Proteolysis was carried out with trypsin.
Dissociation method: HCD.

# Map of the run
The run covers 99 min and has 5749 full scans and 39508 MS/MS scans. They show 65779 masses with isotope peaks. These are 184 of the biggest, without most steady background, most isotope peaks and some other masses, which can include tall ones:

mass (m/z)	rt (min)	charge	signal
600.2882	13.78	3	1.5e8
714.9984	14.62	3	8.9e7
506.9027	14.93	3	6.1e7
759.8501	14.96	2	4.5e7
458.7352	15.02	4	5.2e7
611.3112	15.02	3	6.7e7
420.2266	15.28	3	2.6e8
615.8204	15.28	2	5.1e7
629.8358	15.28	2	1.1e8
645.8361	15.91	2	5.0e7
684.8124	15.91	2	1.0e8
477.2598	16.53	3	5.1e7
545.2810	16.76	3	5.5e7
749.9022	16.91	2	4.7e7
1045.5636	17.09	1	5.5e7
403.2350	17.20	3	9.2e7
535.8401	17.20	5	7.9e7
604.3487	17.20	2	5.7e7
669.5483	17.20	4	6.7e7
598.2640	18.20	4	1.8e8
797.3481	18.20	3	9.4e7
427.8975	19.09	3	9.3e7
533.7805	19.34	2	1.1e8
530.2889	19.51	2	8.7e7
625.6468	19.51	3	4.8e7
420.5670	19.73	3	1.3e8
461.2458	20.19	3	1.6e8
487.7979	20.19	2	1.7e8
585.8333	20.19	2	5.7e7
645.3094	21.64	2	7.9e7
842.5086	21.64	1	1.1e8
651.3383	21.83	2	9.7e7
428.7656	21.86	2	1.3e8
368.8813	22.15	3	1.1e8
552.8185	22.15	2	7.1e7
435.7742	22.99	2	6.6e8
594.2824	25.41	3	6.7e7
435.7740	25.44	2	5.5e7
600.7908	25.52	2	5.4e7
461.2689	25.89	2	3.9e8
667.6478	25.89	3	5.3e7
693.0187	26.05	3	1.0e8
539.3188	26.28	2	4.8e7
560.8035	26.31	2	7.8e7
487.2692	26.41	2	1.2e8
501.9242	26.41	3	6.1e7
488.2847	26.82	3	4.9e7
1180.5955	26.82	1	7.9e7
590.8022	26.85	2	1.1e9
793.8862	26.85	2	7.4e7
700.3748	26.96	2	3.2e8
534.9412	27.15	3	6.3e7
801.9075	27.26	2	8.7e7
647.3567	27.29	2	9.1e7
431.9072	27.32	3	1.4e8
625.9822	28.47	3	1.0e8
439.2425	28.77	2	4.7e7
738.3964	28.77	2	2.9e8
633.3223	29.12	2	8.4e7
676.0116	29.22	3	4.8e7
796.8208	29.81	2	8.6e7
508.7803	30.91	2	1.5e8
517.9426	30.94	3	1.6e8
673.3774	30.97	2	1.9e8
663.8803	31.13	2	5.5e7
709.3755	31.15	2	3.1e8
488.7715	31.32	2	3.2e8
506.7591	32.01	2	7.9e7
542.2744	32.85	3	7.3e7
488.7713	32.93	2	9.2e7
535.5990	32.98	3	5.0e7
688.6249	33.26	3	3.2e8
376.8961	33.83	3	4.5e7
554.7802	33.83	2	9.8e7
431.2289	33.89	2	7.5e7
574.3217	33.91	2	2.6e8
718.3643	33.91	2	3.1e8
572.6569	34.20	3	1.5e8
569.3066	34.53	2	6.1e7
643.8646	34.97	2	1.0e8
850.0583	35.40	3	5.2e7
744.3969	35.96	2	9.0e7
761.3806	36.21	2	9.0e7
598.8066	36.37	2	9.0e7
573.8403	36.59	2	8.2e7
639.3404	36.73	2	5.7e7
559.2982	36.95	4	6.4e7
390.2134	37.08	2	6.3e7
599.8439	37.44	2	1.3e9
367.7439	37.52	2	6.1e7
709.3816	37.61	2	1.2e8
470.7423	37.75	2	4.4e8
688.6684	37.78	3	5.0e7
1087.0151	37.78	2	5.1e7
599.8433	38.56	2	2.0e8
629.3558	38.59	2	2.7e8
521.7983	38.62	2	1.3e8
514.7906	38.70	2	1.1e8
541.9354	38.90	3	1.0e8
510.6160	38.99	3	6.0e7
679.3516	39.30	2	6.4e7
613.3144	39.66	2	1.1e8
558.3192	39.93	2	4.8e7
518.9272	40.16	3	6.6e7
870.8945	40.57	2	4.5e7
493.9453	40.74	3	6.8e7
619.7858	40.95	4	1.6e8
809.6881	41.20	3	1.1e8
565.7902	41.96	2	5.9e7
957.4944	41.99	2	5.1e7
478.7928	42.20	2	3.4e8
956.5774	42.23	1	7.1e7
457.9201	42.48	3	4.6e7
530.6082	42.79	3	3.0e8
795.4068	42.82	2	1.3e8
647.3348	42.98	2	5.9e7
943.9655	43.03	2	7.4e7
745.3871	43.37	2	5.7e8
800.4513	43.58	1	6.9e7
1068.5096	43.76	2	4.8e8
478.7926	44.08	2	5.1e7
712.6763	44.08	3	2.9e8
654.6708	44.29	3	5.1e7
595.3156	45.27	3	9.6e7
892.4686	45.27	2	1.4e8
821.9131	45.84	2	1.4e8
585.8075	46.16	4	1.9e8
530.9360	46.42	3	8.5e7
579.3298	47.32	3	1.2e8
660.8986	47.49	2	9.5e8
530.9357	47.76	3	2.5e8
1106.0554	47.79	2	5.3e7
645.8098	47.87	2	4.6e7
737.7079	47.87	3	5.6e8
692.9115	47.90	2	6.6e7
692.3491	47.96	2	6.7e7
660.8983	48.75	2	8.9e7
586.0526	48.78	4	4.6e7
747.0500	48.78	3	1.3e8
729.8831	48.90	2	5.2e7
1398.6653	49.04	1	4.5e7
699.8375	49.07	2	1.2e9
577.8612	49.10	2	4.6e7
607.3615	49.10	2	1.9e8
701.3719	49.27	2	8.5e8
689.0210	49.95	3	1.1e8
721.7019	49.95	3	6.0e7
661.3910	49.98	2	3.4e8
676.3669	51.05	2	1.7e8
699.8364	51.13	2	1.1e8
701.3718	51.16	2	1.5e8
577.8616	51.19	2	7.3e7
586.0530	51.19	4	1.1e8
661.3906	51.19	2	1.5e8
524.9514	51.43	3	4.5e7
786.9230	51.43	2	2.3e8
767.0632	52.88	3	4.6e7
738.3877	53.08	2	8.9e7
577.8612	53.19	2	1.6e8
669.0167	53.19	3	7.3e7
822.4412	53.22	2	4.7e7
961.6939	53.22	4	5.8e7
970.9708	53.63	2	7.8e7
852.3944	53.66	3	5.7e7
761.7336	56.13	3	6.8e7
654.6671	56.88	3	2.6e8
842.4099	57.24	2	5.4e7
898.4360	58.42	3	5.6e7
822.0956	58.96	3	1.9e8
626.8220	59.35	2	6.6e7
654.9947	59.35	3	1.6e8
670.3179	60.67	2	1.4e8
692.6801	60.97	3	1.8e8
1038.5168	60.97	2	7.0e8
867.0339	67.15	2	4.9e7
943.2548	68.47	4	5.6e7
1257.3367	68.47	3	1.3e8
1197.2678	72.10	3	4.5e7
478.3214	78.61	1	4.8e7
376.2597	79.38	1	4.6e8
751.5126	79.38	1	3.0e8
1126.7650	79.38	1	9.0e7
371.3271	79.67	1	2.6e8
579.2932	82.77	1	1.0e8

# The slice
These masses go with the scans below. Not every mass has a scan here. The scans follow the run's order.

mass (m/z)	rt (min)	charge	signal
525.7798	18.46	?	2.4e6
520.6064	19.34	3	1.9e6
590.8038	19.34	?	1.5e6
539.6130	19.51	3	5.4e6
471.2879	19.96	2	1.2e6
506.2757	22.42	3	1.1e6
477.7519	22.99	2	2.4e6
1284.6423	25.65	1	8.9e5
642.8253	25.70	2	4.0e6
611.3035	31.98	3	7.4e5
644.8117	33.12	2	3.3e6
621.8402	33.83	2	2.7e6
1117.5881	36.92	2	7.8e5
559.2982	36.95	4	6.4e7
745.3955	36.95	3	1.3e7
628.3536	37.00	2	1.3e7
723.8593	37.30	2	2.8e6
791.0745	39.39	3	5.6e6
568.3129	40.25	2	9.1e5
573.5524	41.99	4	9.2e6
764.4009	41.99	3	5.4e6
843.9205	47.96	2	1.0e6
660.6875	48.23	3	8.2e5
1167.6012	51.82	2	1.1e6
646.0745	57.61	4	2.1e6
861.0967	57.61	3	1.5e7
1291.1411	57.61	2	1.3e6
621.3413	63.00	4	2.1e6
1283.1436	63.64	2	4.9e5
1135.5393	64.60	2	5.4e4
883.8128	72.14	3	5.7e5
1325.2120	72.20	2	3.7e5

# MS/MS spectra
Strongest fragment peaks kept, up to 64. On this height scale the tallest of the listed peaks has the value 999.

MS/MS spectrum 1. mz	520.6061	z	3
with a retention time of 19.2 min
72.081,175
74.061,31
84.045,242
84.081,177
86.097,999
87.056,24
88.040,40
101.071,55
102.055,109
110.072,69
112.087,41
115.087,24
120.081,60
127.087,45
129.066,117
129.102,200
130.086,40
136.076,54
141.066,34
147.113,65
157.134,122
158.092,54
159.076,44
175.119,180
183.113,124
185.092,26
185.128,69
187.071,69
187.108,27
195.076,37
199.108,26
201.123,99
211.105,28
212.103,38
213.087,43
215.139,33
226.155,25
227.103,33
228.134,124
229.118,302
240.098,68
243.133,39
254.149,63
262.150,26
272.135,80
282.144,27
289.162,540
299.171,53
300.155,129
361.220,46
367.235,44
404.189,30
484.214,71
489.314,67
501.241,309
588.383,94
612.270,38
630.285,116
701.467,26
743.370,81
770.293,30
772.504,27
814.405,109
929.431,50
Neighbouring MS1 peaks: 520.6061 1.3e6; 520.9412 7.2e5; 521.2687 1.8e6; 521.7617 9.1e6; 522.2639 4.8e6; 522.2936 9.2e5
Suggested sequence: QQGEETDAIVKVSR (confidence 0.99)
Ions assigned: {"72.081": "immonium V", "74.061": "immonium T", "84.045": "immonium E-H2O", "84.081": "immonium K-NH3", "86.097": "immonium L/I", "88.040": "immonium D", "101.071": "a1+", "102.055": "immonium E", "112.087": "immonium R-NH3", "158.092": "y1-NH3+", "175.119": "y1+", "240.098": "b2-NH3+", "262.150": "y2+", "300.155": "int(DAI)", "361.220": "y3+", "489.314": "y4+", "588.383": "y5+", "701.467": "y6+", "770.293": "b7-H2O+", "772.504": "y7+"}
Another precursor seems to contribute: LNALEPDNR (2+, m/z 521.27): b2+ 228.134, y2+ 289.162, b3+ 299.171, y3+ 404.189, y4+ 501.241, y5+ 630.285, y6+ 743.370, y7+ 814.405

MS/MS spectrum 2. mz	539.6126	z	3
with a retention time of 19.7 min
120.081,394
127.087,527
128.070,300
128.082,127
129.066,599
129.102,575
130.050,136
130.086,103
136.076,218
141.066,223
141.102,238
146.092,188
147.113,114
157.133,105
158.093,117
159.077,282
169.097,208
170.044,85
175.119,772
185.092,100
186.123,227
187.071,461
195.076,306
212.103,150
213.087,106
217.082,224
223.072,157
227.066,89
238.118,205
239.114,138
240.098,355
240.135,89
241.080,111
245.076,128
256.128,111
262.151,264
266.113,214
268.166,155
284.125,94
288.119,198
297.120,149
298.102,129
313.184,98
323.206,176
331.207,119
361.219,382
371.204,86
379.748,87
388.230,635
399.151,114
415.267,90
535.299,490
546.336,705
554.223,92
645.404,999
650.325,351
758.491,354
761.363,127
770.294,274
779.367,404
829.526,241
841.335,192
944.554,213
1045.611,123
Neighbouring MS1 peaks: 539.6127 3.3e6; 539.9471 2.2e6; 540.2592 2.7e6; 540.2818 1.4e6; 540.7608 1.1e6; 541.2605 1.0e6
Compared with scan 1, this peptide measures about 57.02 Da heavier. Recurring here: that scan's y1+, y2+ and y3+. Moved by the same mass: that scan's y4+ to 546.336, y5+ to 645.404, y6+ to 758.491, y7+ to 829.526.
Suggested sequence: QQGEETDAIVK[+57.0215]VSR (confidence 0.90)
Ions assigned: {"158.093": "y1-NH3+", "175.119": "y1+", "239.114": "b2-H2O+", "240.098": "b2-NH3+", "262.151": "y2+", "288.119": "int(TDA)", "297.120": "b3-NH3+", "323.206": "y5++", "361.219": "y3+", "379.748": "y6++", "415.267": "y7++", "546.336": "y4+", "554.223": "b5-H2O+", "645.404": "y5+", "758.491": "y6+", "770.294": "b7-H2O+", "829.526": "y7+", "841.335": "b8-H2O+", "944.554": "y8+", "1045.611": "y9+"}

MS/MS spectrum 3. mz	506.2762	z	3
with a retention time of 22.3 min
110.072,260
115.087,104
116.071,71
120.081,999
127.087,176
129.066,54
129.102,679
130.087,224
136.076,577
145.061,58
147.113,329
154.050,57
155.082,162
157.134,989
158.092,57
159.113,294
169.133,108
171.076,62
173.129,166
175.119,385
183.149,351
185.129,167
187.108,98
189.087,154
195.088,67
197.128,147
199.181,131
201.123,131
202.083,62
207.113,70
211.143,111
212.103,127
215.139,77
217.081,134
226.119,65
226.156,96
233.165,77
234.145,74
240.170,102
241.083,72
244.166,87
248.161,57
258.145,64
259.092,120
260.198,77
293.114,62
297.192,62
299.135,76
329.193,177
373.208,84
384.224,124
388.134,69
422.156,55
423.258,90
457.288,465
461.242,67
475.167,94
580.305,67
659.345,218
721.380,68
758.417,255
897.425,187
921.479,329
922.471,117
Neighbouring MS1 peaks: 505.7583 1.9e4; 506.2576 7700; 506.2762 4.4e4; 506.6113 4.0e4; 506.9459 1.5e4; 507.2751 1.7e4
Suggested sequence: AISGGPIYVSDKPGR (confidence 0.99)
Ions assigned: {"136.076": "immonium Y", "157.134": "a2+", "158.092": "y1-NH3+", "175.119": "y1+", "185.129": "b2+", "202.083": "int(SGG)", "212.103": "int(GGP)", "244.166": "a3+", "258.145": "int(ISG)", "299.135": "int(SGGP)", "329.193": "y3+", "457.288": "y4+", "461.242": "y8++", "659.345": "y6+", "758.417": "y7+", "921.479": "y8+"}

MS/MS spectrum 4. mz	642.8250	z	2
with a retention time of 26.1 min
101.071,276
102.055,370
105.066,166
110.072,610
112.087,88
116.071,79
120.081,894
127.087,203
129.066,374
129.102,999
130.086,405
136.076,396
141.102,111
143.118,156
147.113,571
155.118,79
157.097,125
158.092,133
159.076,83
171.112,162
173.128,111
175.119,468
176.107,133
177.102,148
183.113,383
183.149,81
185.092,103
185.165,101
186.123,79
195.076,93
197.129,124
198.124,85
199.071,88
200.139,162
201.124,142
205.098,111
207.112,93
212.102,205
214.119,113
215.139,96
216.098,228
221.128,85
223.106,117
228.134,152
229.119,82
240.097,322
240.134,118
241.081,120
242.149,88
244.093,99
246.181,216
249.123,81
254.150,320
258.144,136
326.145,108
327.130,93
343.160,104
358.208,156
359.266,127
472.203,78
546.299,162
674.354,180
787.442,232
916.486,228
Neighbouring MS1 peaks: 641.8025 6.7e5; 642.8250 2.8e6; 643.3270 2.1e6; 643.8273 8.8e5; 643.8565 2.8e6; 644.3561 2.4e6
Suggested sequence: [-17.0265]-QQSQEENVIVK (confidence 0.98)
Ions assigned: {"101.071": "immonium Q", "102.055": "immonium E", "129.102": "y1-H2O+", "130.086": "y1-NH3+", "147.113": "y1+", "212.102": "a2+", "240.097": "b2+", "246.181": "y2+", "327.130": "b3+", "359.266": "y3+"}

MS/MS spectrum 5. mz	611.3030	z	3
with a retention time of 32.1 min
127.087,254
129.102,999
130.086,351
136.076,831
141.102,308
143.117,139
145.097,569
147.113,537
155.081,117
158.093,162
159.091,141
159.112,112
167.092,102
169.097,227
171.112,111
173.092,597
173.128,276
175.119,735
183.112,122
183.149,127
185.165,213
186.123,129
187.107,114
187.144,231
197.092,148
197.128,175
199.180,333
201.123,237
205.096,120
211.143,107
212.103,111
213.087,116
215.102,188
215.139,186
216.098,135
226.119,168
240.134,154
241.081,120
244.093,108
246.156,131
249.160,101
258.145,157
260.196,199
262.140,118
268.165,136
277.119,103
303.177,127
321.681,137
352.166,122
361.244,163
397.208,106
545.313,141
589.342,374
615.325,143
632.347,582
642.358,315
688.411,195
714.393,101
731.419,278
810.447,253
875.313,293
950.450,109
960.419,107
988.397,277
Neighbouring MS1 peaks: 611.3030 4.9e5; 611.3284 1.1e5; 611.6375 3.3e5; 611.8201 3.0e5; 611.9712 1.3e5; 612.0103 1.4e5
Suggested sequence: SEGHEDYGLLVSQK[+43.0058]AR (confidence 0.85)
Ions assigned: {"136.076": "immonium Y", "158.093": "y1-NH3+", "175.119": "y1+", "246.156": "y2+", "545.313": "y4+", "589.342": "y10++", "615.325": "y5-NH3+", "632.347": "y5+", "714.393": "y6-NH3+", "731.419": "y6+", "875.313": "b8+", "988.397": "b9+"}

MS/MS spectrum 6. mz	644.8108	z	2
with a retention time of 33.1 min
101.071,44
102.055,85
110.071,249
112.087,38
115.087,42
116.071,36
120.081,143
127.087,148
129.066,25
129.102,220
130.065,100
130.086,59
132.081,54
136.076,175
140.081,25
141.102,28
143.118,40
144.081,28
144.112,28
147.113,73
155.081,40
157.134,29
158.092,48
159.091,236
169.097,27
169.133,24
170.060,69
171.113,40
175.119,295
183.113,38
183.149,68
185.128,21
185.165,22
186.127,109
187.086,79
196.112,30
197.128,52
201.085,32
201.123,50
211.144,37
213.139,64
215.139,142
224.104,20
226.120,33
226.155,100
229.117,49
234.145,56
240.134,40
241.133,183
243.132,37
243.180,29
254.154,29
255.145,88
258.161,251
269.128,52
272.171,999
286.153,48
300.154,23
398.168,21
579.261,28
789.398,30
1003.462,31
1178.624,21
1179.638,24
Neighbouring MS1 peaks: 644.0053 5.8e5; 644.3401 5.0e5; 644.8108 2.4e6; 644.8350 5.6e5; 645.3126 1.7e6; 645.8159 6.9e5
Suggested sequence: WVEALSDTDPR (confidence 0.90)
Ions assigned: {"102.055": "immonium E", "112.087": "immonium R-NH3", "158.092": "y1-NH3+", "159.091": "immonium W", "175.119": "y1+", "255.145": "y2-NH3+", "258.161": "a2+", "272.171": "y2+", "286.153": "b2+", "300.154": "int(VEA)", "1003.462": "y9+"}

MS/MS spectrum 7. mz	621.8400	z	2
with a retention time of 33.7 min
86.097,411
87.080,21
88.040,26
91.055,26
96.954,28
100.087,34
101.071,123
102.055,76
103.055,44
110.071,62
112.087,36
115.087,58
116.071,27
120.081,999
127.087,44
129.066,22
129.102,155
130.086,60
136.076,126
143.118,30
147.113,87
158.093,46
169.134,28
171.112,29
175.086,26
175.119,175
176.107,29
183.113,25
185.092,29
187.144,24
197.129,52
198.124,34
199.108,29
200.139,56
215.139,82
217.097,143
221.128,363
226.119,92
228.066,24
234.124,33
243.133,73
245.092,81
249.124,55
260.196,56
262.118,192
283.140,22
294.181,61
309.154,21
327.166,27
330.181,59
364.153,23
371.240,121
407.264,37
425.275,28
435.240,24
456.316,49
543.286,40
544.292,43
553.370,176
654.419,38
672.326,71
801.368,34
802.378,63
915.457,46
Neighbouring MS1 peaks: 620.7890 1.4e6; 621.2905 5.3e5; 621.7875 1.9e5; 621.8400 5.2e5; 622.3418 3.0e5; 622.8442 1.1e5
Suggested sequence: TFDPQTPPVLK (confidence 0.99)
Ions assigned: {"86.097": "immonium L/I", "88.040": "immonium D", "101.071": "immonium Q", "120.081": "immonium F", "129.102": "y1-H2O+", "130.086": "y1-NH3+", "147.113": "y1+", "169.134": "int(PV-CO)", "171.112": "int(TP-CO)", "197.129": "int(PV)", "198.124": "int(PQ-CO)", "199.108": "int(TP)", "221.128": "a2+", "226.119": "int(PQ)", "249.124": "b2+", "260.196": "y2+", "294.181": "int(PPV)", "309.154": "int(PQT-H2O)", "327.166": "int(PQT)", "364.153": "b3+", "407.264": "int(PPVL)", "456.316": "y4+", "553.370": "y5+", "654.419": "y6+"}

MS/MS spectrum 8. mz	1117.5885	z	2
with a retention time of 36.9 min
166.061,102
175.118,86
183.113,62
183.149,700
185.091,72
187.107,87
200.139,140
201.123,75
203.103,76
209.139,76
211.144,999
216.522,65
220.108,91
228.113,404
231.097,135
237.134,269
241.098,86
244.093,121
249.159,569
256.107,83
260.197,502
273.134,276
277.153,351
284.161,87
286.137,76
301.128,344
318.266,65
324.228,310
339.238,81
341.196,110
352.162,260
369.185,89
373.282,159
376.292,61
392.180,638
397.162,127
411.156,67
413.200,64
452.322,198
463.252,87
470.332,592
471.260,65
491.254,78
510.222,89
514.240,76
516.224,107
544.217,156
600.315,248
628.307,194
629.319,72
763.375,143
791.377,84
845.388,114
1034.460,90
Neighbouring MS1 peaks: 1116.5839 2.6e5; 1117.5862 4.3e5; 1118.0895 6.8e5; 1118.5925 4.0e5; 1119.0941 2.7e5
Suggested sequence: YIDVHYNETTVTEAKPLLK (confidence 0.99)
Ions assigned: {"249.159": "a2+", "260.197": "y2+", "277.153": "b2+", "324.228": "int(PLL)", "339.238": "int(KPL)", "352.162": "int(DVH)", "373.282": "y3+", "392.180": "b3+", "452.322": "y4-H2O+", "463.252": "a4+", "470.332": "y4+", "491.254": "b4+", "514.240": "int(VHYN)", "544.217": "int(HYNE)", "600.315": "a5+", "628.307": "b5+", "763.375": "a6+", "791.377": "b6+", "1034.460": "b8+"}

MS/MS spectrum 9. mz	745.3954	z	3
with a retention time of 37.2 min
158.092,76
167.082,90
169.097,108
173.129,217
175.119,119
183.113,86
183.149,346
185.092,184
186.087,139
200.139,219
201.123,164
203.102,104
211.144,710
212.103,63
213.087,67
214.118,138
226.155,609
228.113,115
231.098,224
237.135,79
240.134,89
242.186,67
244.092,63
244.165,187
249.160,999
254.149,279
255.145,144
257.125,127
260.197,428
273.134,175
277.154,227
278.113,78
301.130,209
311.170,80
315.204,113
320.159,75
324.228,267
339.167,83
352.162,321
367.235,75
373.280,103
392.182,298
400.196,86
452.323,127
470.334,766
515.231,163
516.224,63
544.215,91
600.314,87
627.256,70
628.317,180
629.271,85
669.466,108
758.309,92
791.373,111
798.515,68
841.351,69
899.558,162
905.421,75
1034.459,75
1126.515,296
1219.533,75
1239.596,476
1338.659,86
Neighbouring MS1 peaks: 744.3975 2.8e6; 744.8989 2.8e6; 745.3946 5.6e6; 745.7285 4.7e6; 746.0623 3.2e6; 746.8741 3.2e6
Same neutral mass as scan 8, in a different charge state and at about the same time. The peaks in common include scan 8's b2+, b3+, b6+, b8+, y2+, y3+ and y4+.
Suggested sequence: YIDVHYNETTVTEAKPLLK (confidence 0.99)
Ions assigned: {"242.186": "y2-H2O+", "249.160": "a2+", "260.197": "y2+", "277.154": "b2+", "324.228": "int(PLL)", "352.162": "int(DVH)", "373.280": "y3+", "392.182": "b3+", "400.196": "int(VHY)", "452.323": "y4-H2O+", "470.334": "y4+", "544.215": "int(HYNE)", "669.466": "y6+", "791.373": "b6+", "798.515": "y7+", "899.558": "y8+", "905.421": "b7+", "1034.459": "b8+", "1219.533": "b10-NH3+"}

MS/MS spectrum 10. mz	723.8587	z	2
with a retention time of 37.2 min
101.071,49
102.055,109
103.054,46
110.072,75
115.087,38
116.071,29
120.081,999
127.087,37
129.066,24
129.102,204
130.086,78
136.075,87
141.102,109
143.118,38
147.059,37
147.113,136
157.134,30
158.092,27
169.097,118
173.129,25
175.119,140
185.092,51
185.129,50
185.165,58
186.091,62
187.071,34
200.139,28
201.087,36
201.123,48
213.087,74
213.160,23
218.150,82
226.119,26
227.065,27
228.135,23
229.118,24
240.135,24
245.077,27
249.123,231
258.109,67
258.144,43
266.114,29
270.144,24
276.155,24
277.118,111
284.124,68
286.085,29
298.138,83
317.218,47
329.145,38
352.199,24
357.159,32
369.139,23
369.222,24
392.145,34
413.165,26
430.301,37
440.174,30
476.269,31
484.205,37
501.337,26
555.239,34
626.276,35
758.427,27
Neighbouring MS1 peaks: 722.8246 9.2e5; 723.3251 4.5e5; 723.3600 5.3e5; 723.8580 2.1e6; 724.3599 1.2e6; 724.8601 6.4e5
Suggested sequence: FEDPAEGEAALVAK (confidence 0.99)
Ions assigned: {"102.055": "immonium E", "120.081": "immonium F", "129.102": "y1-H2O+", "130.086": "y1-NH3+", "141.102": "int(PA-CO)", "147.113": "y1+", "157.134": "int(AL-CO)", "169.097": "int(PA)", "185.092": "int(DP-CO)", "185.129": "int(AL)", "185.165": "int(LV-CO)", "187.071": "int(EG)", "200.139": "y2-H2O+", "201.087": "int(AE)", "201.123": "y2-NH3+", "213.087": "int(DP)", "213.160": "int(LV)", "218.150": "y2+", "227.065": "int(ED-H2O)", "245.077": "int(ED)", "249.123": "a2+", "258.109": "int(AEG)", "277.118": "b2+", "284.124": "int(DPA)", "298.138": "int(PAE)", "317.218": "y3+", "329.145": "int(GEAA)", "392.145": "b3+", "413.165": "int(EDPA)", "430.301": "y4+", "484.205": "int(PAEGE)", "501.337": "y5+", "555.239": "int(PAEGEA)"}

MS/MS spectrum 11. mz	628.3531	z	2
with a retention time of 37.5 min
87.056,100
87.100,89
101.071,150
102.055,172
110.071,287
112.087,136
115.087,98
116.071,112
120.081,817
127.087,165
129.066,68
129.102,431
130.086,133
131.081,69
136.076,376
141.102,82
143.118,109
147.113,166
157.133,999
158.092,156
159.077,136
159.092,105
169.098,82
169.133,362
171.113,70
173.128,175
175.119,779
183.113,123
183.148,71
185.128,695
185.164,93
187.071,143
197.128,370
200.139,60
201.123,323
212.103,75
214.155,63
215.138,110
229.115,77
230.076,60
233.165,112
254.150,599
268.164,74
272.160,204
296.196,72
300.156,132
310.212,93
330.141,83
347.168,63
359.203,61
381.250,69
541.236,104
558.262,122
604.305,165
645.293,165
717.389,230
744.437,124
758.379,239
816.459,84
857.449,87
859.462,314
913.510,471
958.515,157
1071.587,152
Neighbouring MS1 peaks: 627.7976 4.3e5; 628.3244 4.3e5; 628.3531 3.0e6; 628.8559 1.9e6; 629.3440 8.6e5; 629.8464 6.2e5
Suggested sequence: ALSAPVLSAVGDR (confidence 0.99)
Ions assigned: {"112.087": "immonium R-NH3", "157.133": "a2+", "158.092": "y1-NH3+", "175.119": "y1+", "185.128": "b2+", "254.150": "b3-H2O+", "268.164": "int(APV)", "272.160": "b3+", "310.212": "int(PVL)", "330.141": "y3-NH3+", "347.168": "y3+", "381.250": "int(APVL)", "604.305": "y6+", "717.389": "y7+", "816.459": "y8+", "913.510": "y9+", "1071.587": "y11+"}

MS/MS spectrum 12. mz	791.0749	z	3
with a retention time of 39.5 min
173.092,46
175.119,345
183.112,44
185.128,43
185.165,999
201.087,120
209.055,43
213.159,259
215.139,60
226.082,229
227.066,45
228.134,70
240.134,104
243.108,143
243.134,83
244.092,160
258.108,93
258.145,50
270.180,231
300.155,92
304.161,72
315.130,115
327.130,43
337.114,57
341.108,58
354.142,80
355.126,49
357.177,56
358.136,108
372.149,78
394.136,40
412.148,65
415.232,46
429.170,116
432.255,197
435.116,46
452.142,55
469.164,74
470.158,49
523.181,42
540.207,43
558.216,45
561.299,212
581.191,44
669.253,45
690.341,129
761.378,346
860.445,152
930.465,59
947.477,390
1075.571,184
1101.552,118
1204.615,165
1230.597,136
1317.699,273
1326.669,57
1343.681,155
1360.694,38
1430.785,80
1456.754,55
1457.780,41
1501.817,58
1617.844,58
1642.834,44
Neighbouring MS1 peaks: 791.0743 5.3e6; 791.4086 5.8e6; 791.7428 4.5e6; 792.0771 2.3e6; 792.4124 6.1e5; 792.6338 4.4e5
Suggested sequence: no peptide assigned

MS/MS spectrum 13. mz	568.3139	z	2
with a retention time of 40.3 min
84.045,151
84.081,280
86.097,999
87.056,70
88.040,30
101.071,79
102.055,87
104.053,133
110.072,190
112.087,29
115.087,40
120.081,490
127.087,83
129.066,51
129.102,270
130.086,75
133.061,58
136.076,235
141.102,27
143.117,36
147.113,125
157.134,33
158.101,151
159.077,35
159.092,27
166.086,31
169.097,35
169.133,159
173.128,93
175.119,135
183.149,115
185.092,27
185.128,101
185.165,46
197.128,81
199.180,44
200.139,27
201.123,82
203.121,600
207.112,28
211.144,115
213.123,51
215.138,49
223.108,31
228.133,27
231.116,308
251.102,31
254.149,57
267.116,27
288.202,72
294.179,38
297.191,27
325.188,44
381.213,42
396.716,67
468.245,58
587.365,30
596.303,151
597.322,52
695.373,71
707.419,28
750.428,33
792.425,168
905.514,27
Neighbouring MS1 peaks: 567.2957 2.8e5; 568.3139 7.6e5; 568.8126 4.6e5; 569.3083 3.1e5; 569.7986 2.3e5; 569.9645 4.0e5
Suggested sequence: MVLPVGASSFK (confidence 0.99)
Ions assigned: {"84.081": "immonium K-NH3", "86.097": "immonium L/I", "101.071": "int(GA-CO)", "104.053": "immonium M", "120.081": "immonium F", "129.066": "int(GA)", "129.102": "y1-H2O+", "130.086": "y1-NH3+", "147.113": "y1+", "159.077": "int(AS)", "169.133": "int(PV-CO)", "183.149": "int(LP-CO)", "197.128": "int(PV)", "203.121": "a2+", "211.144": "int(LP)", "228.133": "int(VGA)", "231.116": "b2+", "254.149": "int(PVG)", "294.179": "y2+", "325.188": "int(PVGA)", "381.213": "y3+", "396.716": "y8++", "468.245": "y4+", "596.303": "y6+", "695.373": "y7+", "792.425": "y8+", "905.514": "y9+"}

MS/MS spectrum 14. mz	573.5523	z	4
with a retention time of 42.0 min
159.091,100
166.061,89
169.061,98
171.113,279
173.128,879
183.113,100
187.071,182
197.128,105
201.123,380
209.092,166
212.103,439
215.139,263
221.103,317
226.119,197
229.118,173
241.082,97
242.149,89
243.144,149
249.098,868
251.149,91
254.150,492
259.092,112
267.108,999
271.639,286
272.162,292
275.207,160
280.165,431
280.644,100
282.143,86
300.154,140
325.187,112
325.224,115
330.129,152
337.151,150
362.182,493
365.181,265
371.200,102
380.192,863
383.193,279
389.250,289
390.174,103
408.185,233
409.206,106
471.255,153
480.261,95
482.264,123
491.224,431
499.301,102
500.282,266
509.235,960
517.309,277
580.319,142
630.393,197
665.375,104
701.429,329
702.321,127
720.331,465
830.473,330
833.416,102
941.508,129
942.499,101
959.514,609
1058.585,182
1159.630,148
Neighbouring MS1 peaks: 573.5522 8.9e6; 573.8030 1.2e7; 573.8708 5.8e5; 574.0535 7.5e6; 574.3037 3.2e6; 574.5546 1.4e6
Suggested sequence: EHLEPNLEGLTVEEAIQNKK (confidence 0.99)
Ions assigned: {"169.061": "int(EG-H2O)", "171.113": "int(GL)", "173.128": "int(TV-CO)", "183.113": "int(TV-H2O)", "187.071": "int(EG)", "197.128": "int(LT-H2O)", "201.123": "int(TV)", "212.103": "int(PN)", "215.139": "int(LT)", "229.118": "int(VE)", "241.082": "int(EE-H2O)", "242.149": "int(IQ)", "243.144": "int(NK)", "249.098": "b2-H2O+", "251.149": "int(HL)", "254.150": "int(GLT-H2O)", "259.092": "int(EE)", "267.108": "b2+", "272.162": "int(GLT)", "275.207": "y2+", "282.143": "int(LEG-H2O)", "300.154": "int(LEG)", "325.187": "int(PNL)", "330.129": "int(EEA)", "362.182": "b3-H2O+", "380.192": "b3+", "389.250": "y3+", "471.255": "y8-H2O++", "480.261": "y8++", "491.224": "b4-H2O+", "499.301": "y4-H2O+", "500.282": "y4-NH3+", "509.235": "b4+", "517.309": "y4+", "580.319": "y10++", "630.393": "y5+", "665.375": "y12++", "701.429": "y6+", "702.321": "b6-H2O+", "720.331": "b6+", "830.473": "y7+", "833.416": "b7+", "941.508": "y8-H2O+", "959.514": "y8+", "1058.585": "y9+", "1159.630": "y10+"}

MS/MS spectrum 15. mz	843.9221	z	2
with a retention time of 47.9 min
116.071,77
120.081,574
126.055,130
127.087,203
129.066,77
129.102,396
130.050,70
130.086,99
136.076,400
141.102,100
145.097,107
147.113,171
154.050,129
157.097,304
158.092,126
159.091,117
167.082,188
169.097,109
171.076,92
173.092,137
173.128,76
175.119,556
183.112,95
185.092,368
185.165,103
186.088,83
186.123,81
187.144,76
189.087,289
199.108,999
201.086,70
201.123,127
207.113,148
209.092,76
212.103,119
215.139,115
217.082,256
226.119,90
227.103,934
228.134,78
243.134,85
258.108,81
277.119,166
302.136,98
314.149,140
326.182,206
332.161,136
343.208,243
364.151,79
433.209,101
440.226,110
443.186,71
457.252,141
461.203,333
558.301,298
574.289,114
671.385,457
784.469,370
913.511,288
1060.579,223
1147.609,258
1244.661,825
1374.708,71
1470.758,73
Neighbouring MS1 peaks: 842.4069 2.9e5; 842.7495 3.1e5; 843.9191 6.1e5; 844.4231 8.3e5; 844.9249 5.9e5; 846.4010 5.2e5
Suggested sequence: SEPEPSFEILTNPAR (confidence 0.99)
Ions assigned: {"120.081": "immonium F", "141.102": "int(PA-CO)", "157.097": "int(PS-CO)", "158.092": "y1-NH3+", "167.082": "int(PS-H2O)", "169.097": "int(PA)", "175.119": "y1+", "185.092": "int(PS)", "187.144": "int(LT-CO)", "189.087": "a2+", "199.108": "int(EP-CO)", "209.092": "int(EP-H2O)", "212.103": "int(NP)", "215.139": "int(LT)", "217.082": "b2+", "227.103": "int(EP)", "243.134": "int(EI)", "277.119": "int(FE)", "314.149": "int(PSF-H2O)", "326.182": "y3-NH3+", "332.161": "int(PSF)", "343.208": "y3+", "364.151": "int(SFE)", "440.226": "y4-NH3+", "457.252": "y4+", "461.203": "int(EPSF)", "558.301": "y5+", "574.289": "int(PSFEI)", "671.385": "y6+", "784.469": "y7+", "913.511": "y8+", "1060.579": "y9+", "1147.609": "y10+", "1244.661": "y11+", "1470.758": "y13+"}

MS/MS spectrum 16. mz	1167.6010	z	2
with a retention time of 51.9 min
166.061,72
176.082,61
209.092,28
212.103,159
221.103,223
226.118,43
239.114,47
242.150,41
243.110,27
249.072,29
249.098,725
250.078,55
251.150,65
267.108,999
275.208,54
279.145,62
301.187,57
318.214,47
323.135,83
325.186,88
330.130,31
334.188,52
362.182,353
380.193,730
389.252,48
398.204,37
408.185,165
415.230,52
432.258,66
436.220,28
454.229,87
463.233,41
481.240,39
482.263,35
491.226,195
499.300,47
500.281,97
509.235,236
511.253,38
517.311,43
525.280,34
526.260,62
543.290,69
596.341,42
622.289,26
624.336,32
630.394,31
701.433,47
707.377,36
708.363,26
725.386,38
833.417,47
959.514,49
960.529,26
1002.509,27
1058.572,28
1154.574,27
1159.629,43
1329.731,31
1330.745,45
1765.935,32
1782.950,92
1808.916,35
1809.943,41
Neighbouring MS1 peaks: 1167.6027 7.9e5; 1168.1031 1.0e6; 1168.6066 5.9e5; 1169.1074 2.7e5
Suggested sequence: no confident match

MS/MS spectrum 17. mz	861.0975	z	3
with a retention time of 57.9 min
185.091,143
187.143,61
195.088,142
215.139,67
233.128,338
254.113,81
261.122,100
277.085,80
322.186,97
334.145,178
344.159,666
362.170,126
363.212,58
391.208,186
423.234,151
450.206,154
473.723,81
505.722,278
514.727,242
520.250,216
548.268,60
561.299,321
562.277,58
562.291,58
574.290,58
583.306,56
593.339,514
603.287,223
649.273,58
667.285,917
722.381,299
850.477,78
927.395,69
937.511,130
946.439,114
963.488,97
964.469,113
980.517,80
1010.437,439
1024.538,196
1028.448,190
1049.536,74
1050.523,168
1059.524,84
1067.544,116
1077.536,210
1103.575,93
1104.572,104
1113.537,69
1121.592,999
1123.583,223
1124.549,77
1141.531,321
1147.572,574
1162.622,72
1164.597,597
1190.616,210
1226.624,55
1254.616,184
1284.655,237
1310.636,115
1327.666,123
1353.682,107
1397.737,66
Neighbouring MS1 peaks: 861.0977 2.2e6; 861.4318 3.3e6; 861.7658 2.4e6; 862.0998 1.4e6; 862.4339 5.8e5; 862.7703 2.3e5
Suggested sequence: no peptide assigned

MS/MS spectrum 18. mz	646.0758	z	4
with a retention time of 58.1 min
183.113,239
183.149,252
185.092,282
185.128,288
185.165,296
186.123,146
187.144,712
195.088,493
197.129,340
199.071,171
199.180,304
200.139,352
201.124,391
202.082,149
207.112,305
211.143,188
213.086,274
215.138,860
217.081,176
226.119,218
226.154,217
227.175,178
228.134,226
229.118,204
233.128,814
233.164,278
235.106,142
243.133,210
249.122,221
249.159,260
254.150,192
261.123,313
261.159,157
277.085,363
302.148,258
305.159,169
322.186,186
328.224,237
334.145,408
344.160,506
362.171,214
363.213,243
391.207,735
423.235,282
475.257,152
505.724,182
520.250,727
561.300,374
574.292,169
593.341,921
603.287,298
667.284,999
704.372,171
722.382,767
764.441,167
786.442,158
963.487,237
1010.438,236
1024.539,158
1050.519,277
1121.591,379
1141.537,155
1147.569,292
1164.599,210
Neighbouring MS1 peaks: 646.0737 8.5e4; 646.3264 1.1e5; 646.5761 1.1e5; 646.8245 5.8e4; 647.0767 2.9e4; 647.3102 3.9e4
Suggested sequence: no reliable match

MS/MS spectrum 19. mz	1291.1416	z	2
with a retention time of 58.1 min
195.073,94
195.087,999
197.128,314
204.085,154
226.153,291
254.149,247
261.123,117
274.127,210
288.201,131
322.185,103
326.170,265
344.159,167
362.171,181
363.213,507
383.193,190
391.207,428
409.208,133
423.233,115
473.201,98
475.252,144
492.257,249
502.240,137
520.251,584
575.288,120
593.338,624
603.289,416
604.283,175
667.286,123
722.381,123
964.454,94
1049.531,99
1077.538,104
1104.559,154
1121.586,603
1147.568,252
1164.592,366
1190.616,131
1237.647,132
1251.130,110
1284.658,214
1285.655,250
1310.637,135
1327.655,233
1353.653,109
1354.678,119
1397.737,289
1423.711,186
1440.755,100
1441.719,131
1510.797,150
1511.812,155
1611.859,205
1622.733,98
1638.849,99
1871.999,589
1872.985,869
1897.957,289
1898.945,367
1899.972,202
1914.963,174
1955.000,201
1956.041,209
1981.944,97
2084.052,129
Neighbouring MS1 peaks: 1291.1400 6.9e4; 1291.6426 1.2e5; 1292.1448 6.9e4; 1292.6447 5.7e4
Suggested sequence: not identified

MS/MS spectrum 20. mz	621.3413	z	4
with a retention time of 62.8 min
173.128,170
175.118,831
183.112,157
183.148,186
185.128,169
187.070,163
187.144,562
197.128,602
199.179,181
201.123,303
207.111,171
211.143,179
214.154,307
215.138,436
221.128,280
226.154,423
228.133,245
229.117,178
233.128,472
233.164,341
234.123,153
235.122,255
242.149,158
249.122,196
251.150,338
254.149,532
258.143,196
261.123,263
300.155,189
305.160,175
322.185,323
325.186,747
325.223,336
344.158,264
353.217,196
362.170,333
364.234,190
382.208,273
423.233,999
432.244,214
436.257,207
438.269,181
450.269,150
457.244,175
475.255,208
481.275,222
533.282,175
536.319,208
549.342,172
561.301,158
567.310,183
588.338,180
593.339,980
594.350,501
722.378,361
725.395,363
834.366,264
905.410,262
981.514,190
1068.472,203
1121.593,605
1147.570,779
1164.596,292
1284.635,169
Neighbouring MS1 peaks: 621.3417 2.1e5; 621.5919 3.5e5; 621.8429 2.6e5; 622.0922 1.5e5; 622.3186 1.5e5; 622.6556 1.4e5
Suggested sequence: IIHTYVHEQHGKLISFGEKSR with an M+3 precursor (confidence 0.25)
Ions assigned: {"175.118": "y1+", "199.179": "a2+", "364.234": "b3+", "722.378": "b12++"}

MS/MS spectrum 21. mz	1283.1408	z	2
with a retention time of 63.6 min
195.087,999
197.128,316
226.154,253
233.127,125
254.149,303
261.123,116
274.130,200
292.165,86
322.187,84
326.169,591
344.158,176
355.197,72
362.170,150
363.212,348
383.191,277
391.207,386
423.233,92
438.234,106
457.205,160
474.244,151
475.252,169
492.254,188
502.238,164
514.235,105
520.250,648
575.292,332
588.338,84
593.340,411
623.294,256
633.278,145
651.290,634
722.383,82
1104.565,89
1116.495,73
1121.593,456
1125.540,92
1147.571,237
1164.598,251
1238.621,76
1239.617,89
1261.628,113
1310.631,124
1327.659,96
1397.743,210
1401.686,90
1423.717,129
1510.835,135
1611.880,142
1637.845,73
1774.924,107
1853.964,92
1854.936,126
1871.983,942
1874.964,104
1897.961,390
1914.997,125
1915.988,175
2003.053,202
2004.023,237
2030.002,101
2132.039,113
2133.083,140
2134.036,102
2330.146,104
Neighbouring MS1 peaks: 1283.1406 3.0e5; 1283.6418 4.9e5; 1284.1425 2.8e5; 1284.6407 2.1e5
Suggested sequence: HGPVEMPYTLLYPSSK[+43.0058]EGLTFR (confidence 0.70)
Ions assigned: {"195.087": "b2+", "197.128": "int(PV)", "233.127": "int(PY-CO)", "254.149": "int(GPV)", "261.123": "int(PY)", "274.130": "b3-H2O+", "322.187": "y2+", "326.169": "int(PVE)", "344.158": "int(PYT-H2O)", "362.170": "int(PYT)", "363.212": "a4+", "383.191": "int(GPVE)", "391.207": "b4+", "423.233": "y3+", "475.252": "int(PYTL)", "492.254": "a5+", "502.238": "b5-H2O+", "520.250": "b5+", "588.338": "int(PYTLL)", "593.340": "y5+", "623.294": "a6+", "633.278": "b6-H2O+", "651.290": "b6+", "722.383": "y6+", "1125.540": "b10+", "1147.571": "y10-NH3+", "1164.598": "y10+", "1238.621": "b11+", "1239.617": "b11+ M+1", "1310.631": "y11-NH3+", "1327.659": "y11+", "1401.686": "b12+", "1423.717": "y12-NH3+", "1637.845": "y14-NH3+", "1897.961": "y16-NH3+", "1914.997": "y16+", "1915.988": "y16+ M+1"}

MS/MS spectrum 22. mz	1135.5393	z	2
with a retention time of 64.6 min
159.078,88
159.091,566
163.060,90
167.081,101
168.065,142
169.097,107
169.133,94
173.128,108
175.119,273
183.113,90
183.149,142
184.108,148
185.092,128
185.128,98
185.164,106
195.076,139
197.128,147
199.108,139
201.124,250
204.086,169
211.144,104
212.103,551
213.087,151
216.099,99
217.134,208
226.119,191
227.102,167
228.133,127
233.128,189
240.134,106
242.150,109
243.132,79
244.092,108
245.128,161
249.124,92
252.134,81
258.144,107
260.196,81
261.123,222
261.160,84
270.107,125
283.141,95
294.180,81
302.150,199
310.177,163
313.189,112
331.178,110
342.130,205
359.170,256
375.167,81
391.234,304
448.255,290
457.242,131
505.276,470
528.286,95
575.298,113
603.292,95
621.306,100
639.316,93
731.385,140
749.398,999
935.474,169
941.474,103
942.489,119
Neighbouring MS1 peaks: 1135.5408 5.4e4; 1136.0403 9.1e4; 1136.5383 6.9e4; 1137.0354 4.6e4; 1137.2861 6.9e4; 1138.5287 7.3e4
Suggested sequence: YPNPEDVNESAIGDLQAFYK (confidence 0.80)
Ions assigned: {"233.128": "a2+", "261.123": "b2+", "310.177": "y2+", "375.167": "b3+", "457.242": "y3+", "528.286": "y4+", "639.316": "y5-NH3+", "941.474": "y8+"}

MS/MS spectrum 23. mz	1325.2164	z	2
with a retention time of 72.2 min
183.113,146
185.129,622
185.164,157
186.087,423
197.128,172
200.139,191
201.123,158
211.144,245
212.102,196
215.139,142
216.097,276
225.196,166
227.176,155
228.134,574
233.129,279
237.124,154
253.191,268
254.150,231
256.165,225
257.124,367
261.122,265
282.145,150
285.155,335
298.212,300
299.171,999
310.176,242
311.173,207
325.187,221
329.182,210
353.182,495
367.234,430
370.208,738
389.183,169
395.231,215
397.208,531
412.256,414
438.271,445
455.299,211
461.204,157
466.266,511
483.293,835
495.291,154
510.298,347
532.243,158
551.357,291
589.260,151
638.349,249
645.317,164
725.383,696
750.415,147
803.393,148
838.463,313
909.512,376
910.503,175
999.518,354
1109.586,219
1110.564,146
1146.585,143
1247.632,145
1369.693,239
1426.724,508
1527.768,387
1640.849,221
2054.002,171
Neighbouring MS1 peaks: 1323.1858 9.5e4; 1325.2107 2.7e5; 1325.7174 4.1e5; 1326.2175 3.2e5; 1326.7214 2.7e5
Suggested sequence: ALLNAIGNLELTGPYAEALSQLSYK (confidence 0.99)
Ions assigned: {"185.129": "b2+", "285.155": "int(IGN)", "298.212": "b3+", "299.171": "int(LNA)", "310.176": "y2+", "311.173": "int(LSQ-H2O)", "329.182": "int(LSQ)", "389.183": "int(GPYA)", "395.231": "b4-NH3+", "397.208": "y3+", "412.256": "b4+", "455.299": "a5+", "461.204": "int(PYAE)", "466.266": "b5-NH3+", "483.293": "b5+", "510.298": "y4+", "532.243": "int(PYAEA)", "638.349": "y5+", "725.383": "y6+", "750.415": "b8-NH3+", "838.463": "y7+", "909.512": "y8+", "1109.586": "y10+", "1369.693": "y12+", "1426.724": "y13+", "1527.768": "y14+", "1640.849": "y15+"}

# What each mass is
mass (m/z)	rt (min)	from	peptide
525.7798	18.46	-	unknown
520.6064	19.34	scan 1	QQGEETDAIVKVSR
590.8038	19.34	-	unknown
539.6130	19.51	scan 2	QQGEETDAIVK[+57.0215]VSR
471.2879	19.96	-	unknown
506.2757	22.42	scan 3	AISGGPIYVSDKPGR
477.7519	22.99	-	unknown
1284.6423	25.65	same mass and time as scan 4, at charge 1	[-17.0265]-QQSQEENVIVK
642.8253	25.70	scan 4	[-17.0265]-QQSQEENVIVK
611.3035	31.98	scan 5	SEGHEDYGLLVSQK[+43.0058]AR
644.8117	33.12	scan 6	WVEALSDTDPR
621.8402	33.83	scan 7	TFDPQTPPVLK
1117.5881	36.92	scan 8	YIDVHYNETTVTEAKPLLK
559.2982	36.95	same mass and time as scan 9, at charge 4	YIDVHYNETTVTEAKPLLK
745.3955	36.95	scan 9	YIDVHYNETTVTEAKPLLK
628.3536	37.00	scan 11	ALSAPVLSAVGDR
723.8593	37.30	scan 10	FEDPAEGEAALVAK
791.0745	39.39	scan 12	unknown
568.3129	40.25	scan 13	MVLPVGASSFK
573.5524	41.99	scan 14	EHLEPNLEGLTVEEAIQNKK
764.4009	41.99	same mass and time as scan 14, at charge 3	EHLEPNLEGLTVEEAIQNKK
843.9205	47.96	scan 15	SEPEPSFEILTNPAR
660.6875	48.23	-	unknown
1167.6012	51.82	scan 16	unknown
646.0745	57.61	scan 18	unknown
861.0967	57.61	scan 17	unknown
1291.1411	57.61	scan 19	unknown
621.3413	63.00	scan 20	IIHTYVHEQHGKLISFGEKSR with an M+3 precursor (only a guess)
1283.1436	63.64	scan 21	HGPVEMPYTLLYPSSK[+43.0058]EGLTFR (uncertain)
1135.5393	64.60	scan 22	YPNPEDVNESAIGDLQAFYK (uncertain)
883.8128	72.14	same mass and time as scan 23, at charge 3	ALLNAIGNLELTGPYAEALSQLSYK
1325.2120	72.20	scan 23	ALLNAIGNLELTGPYAEALSQLSYK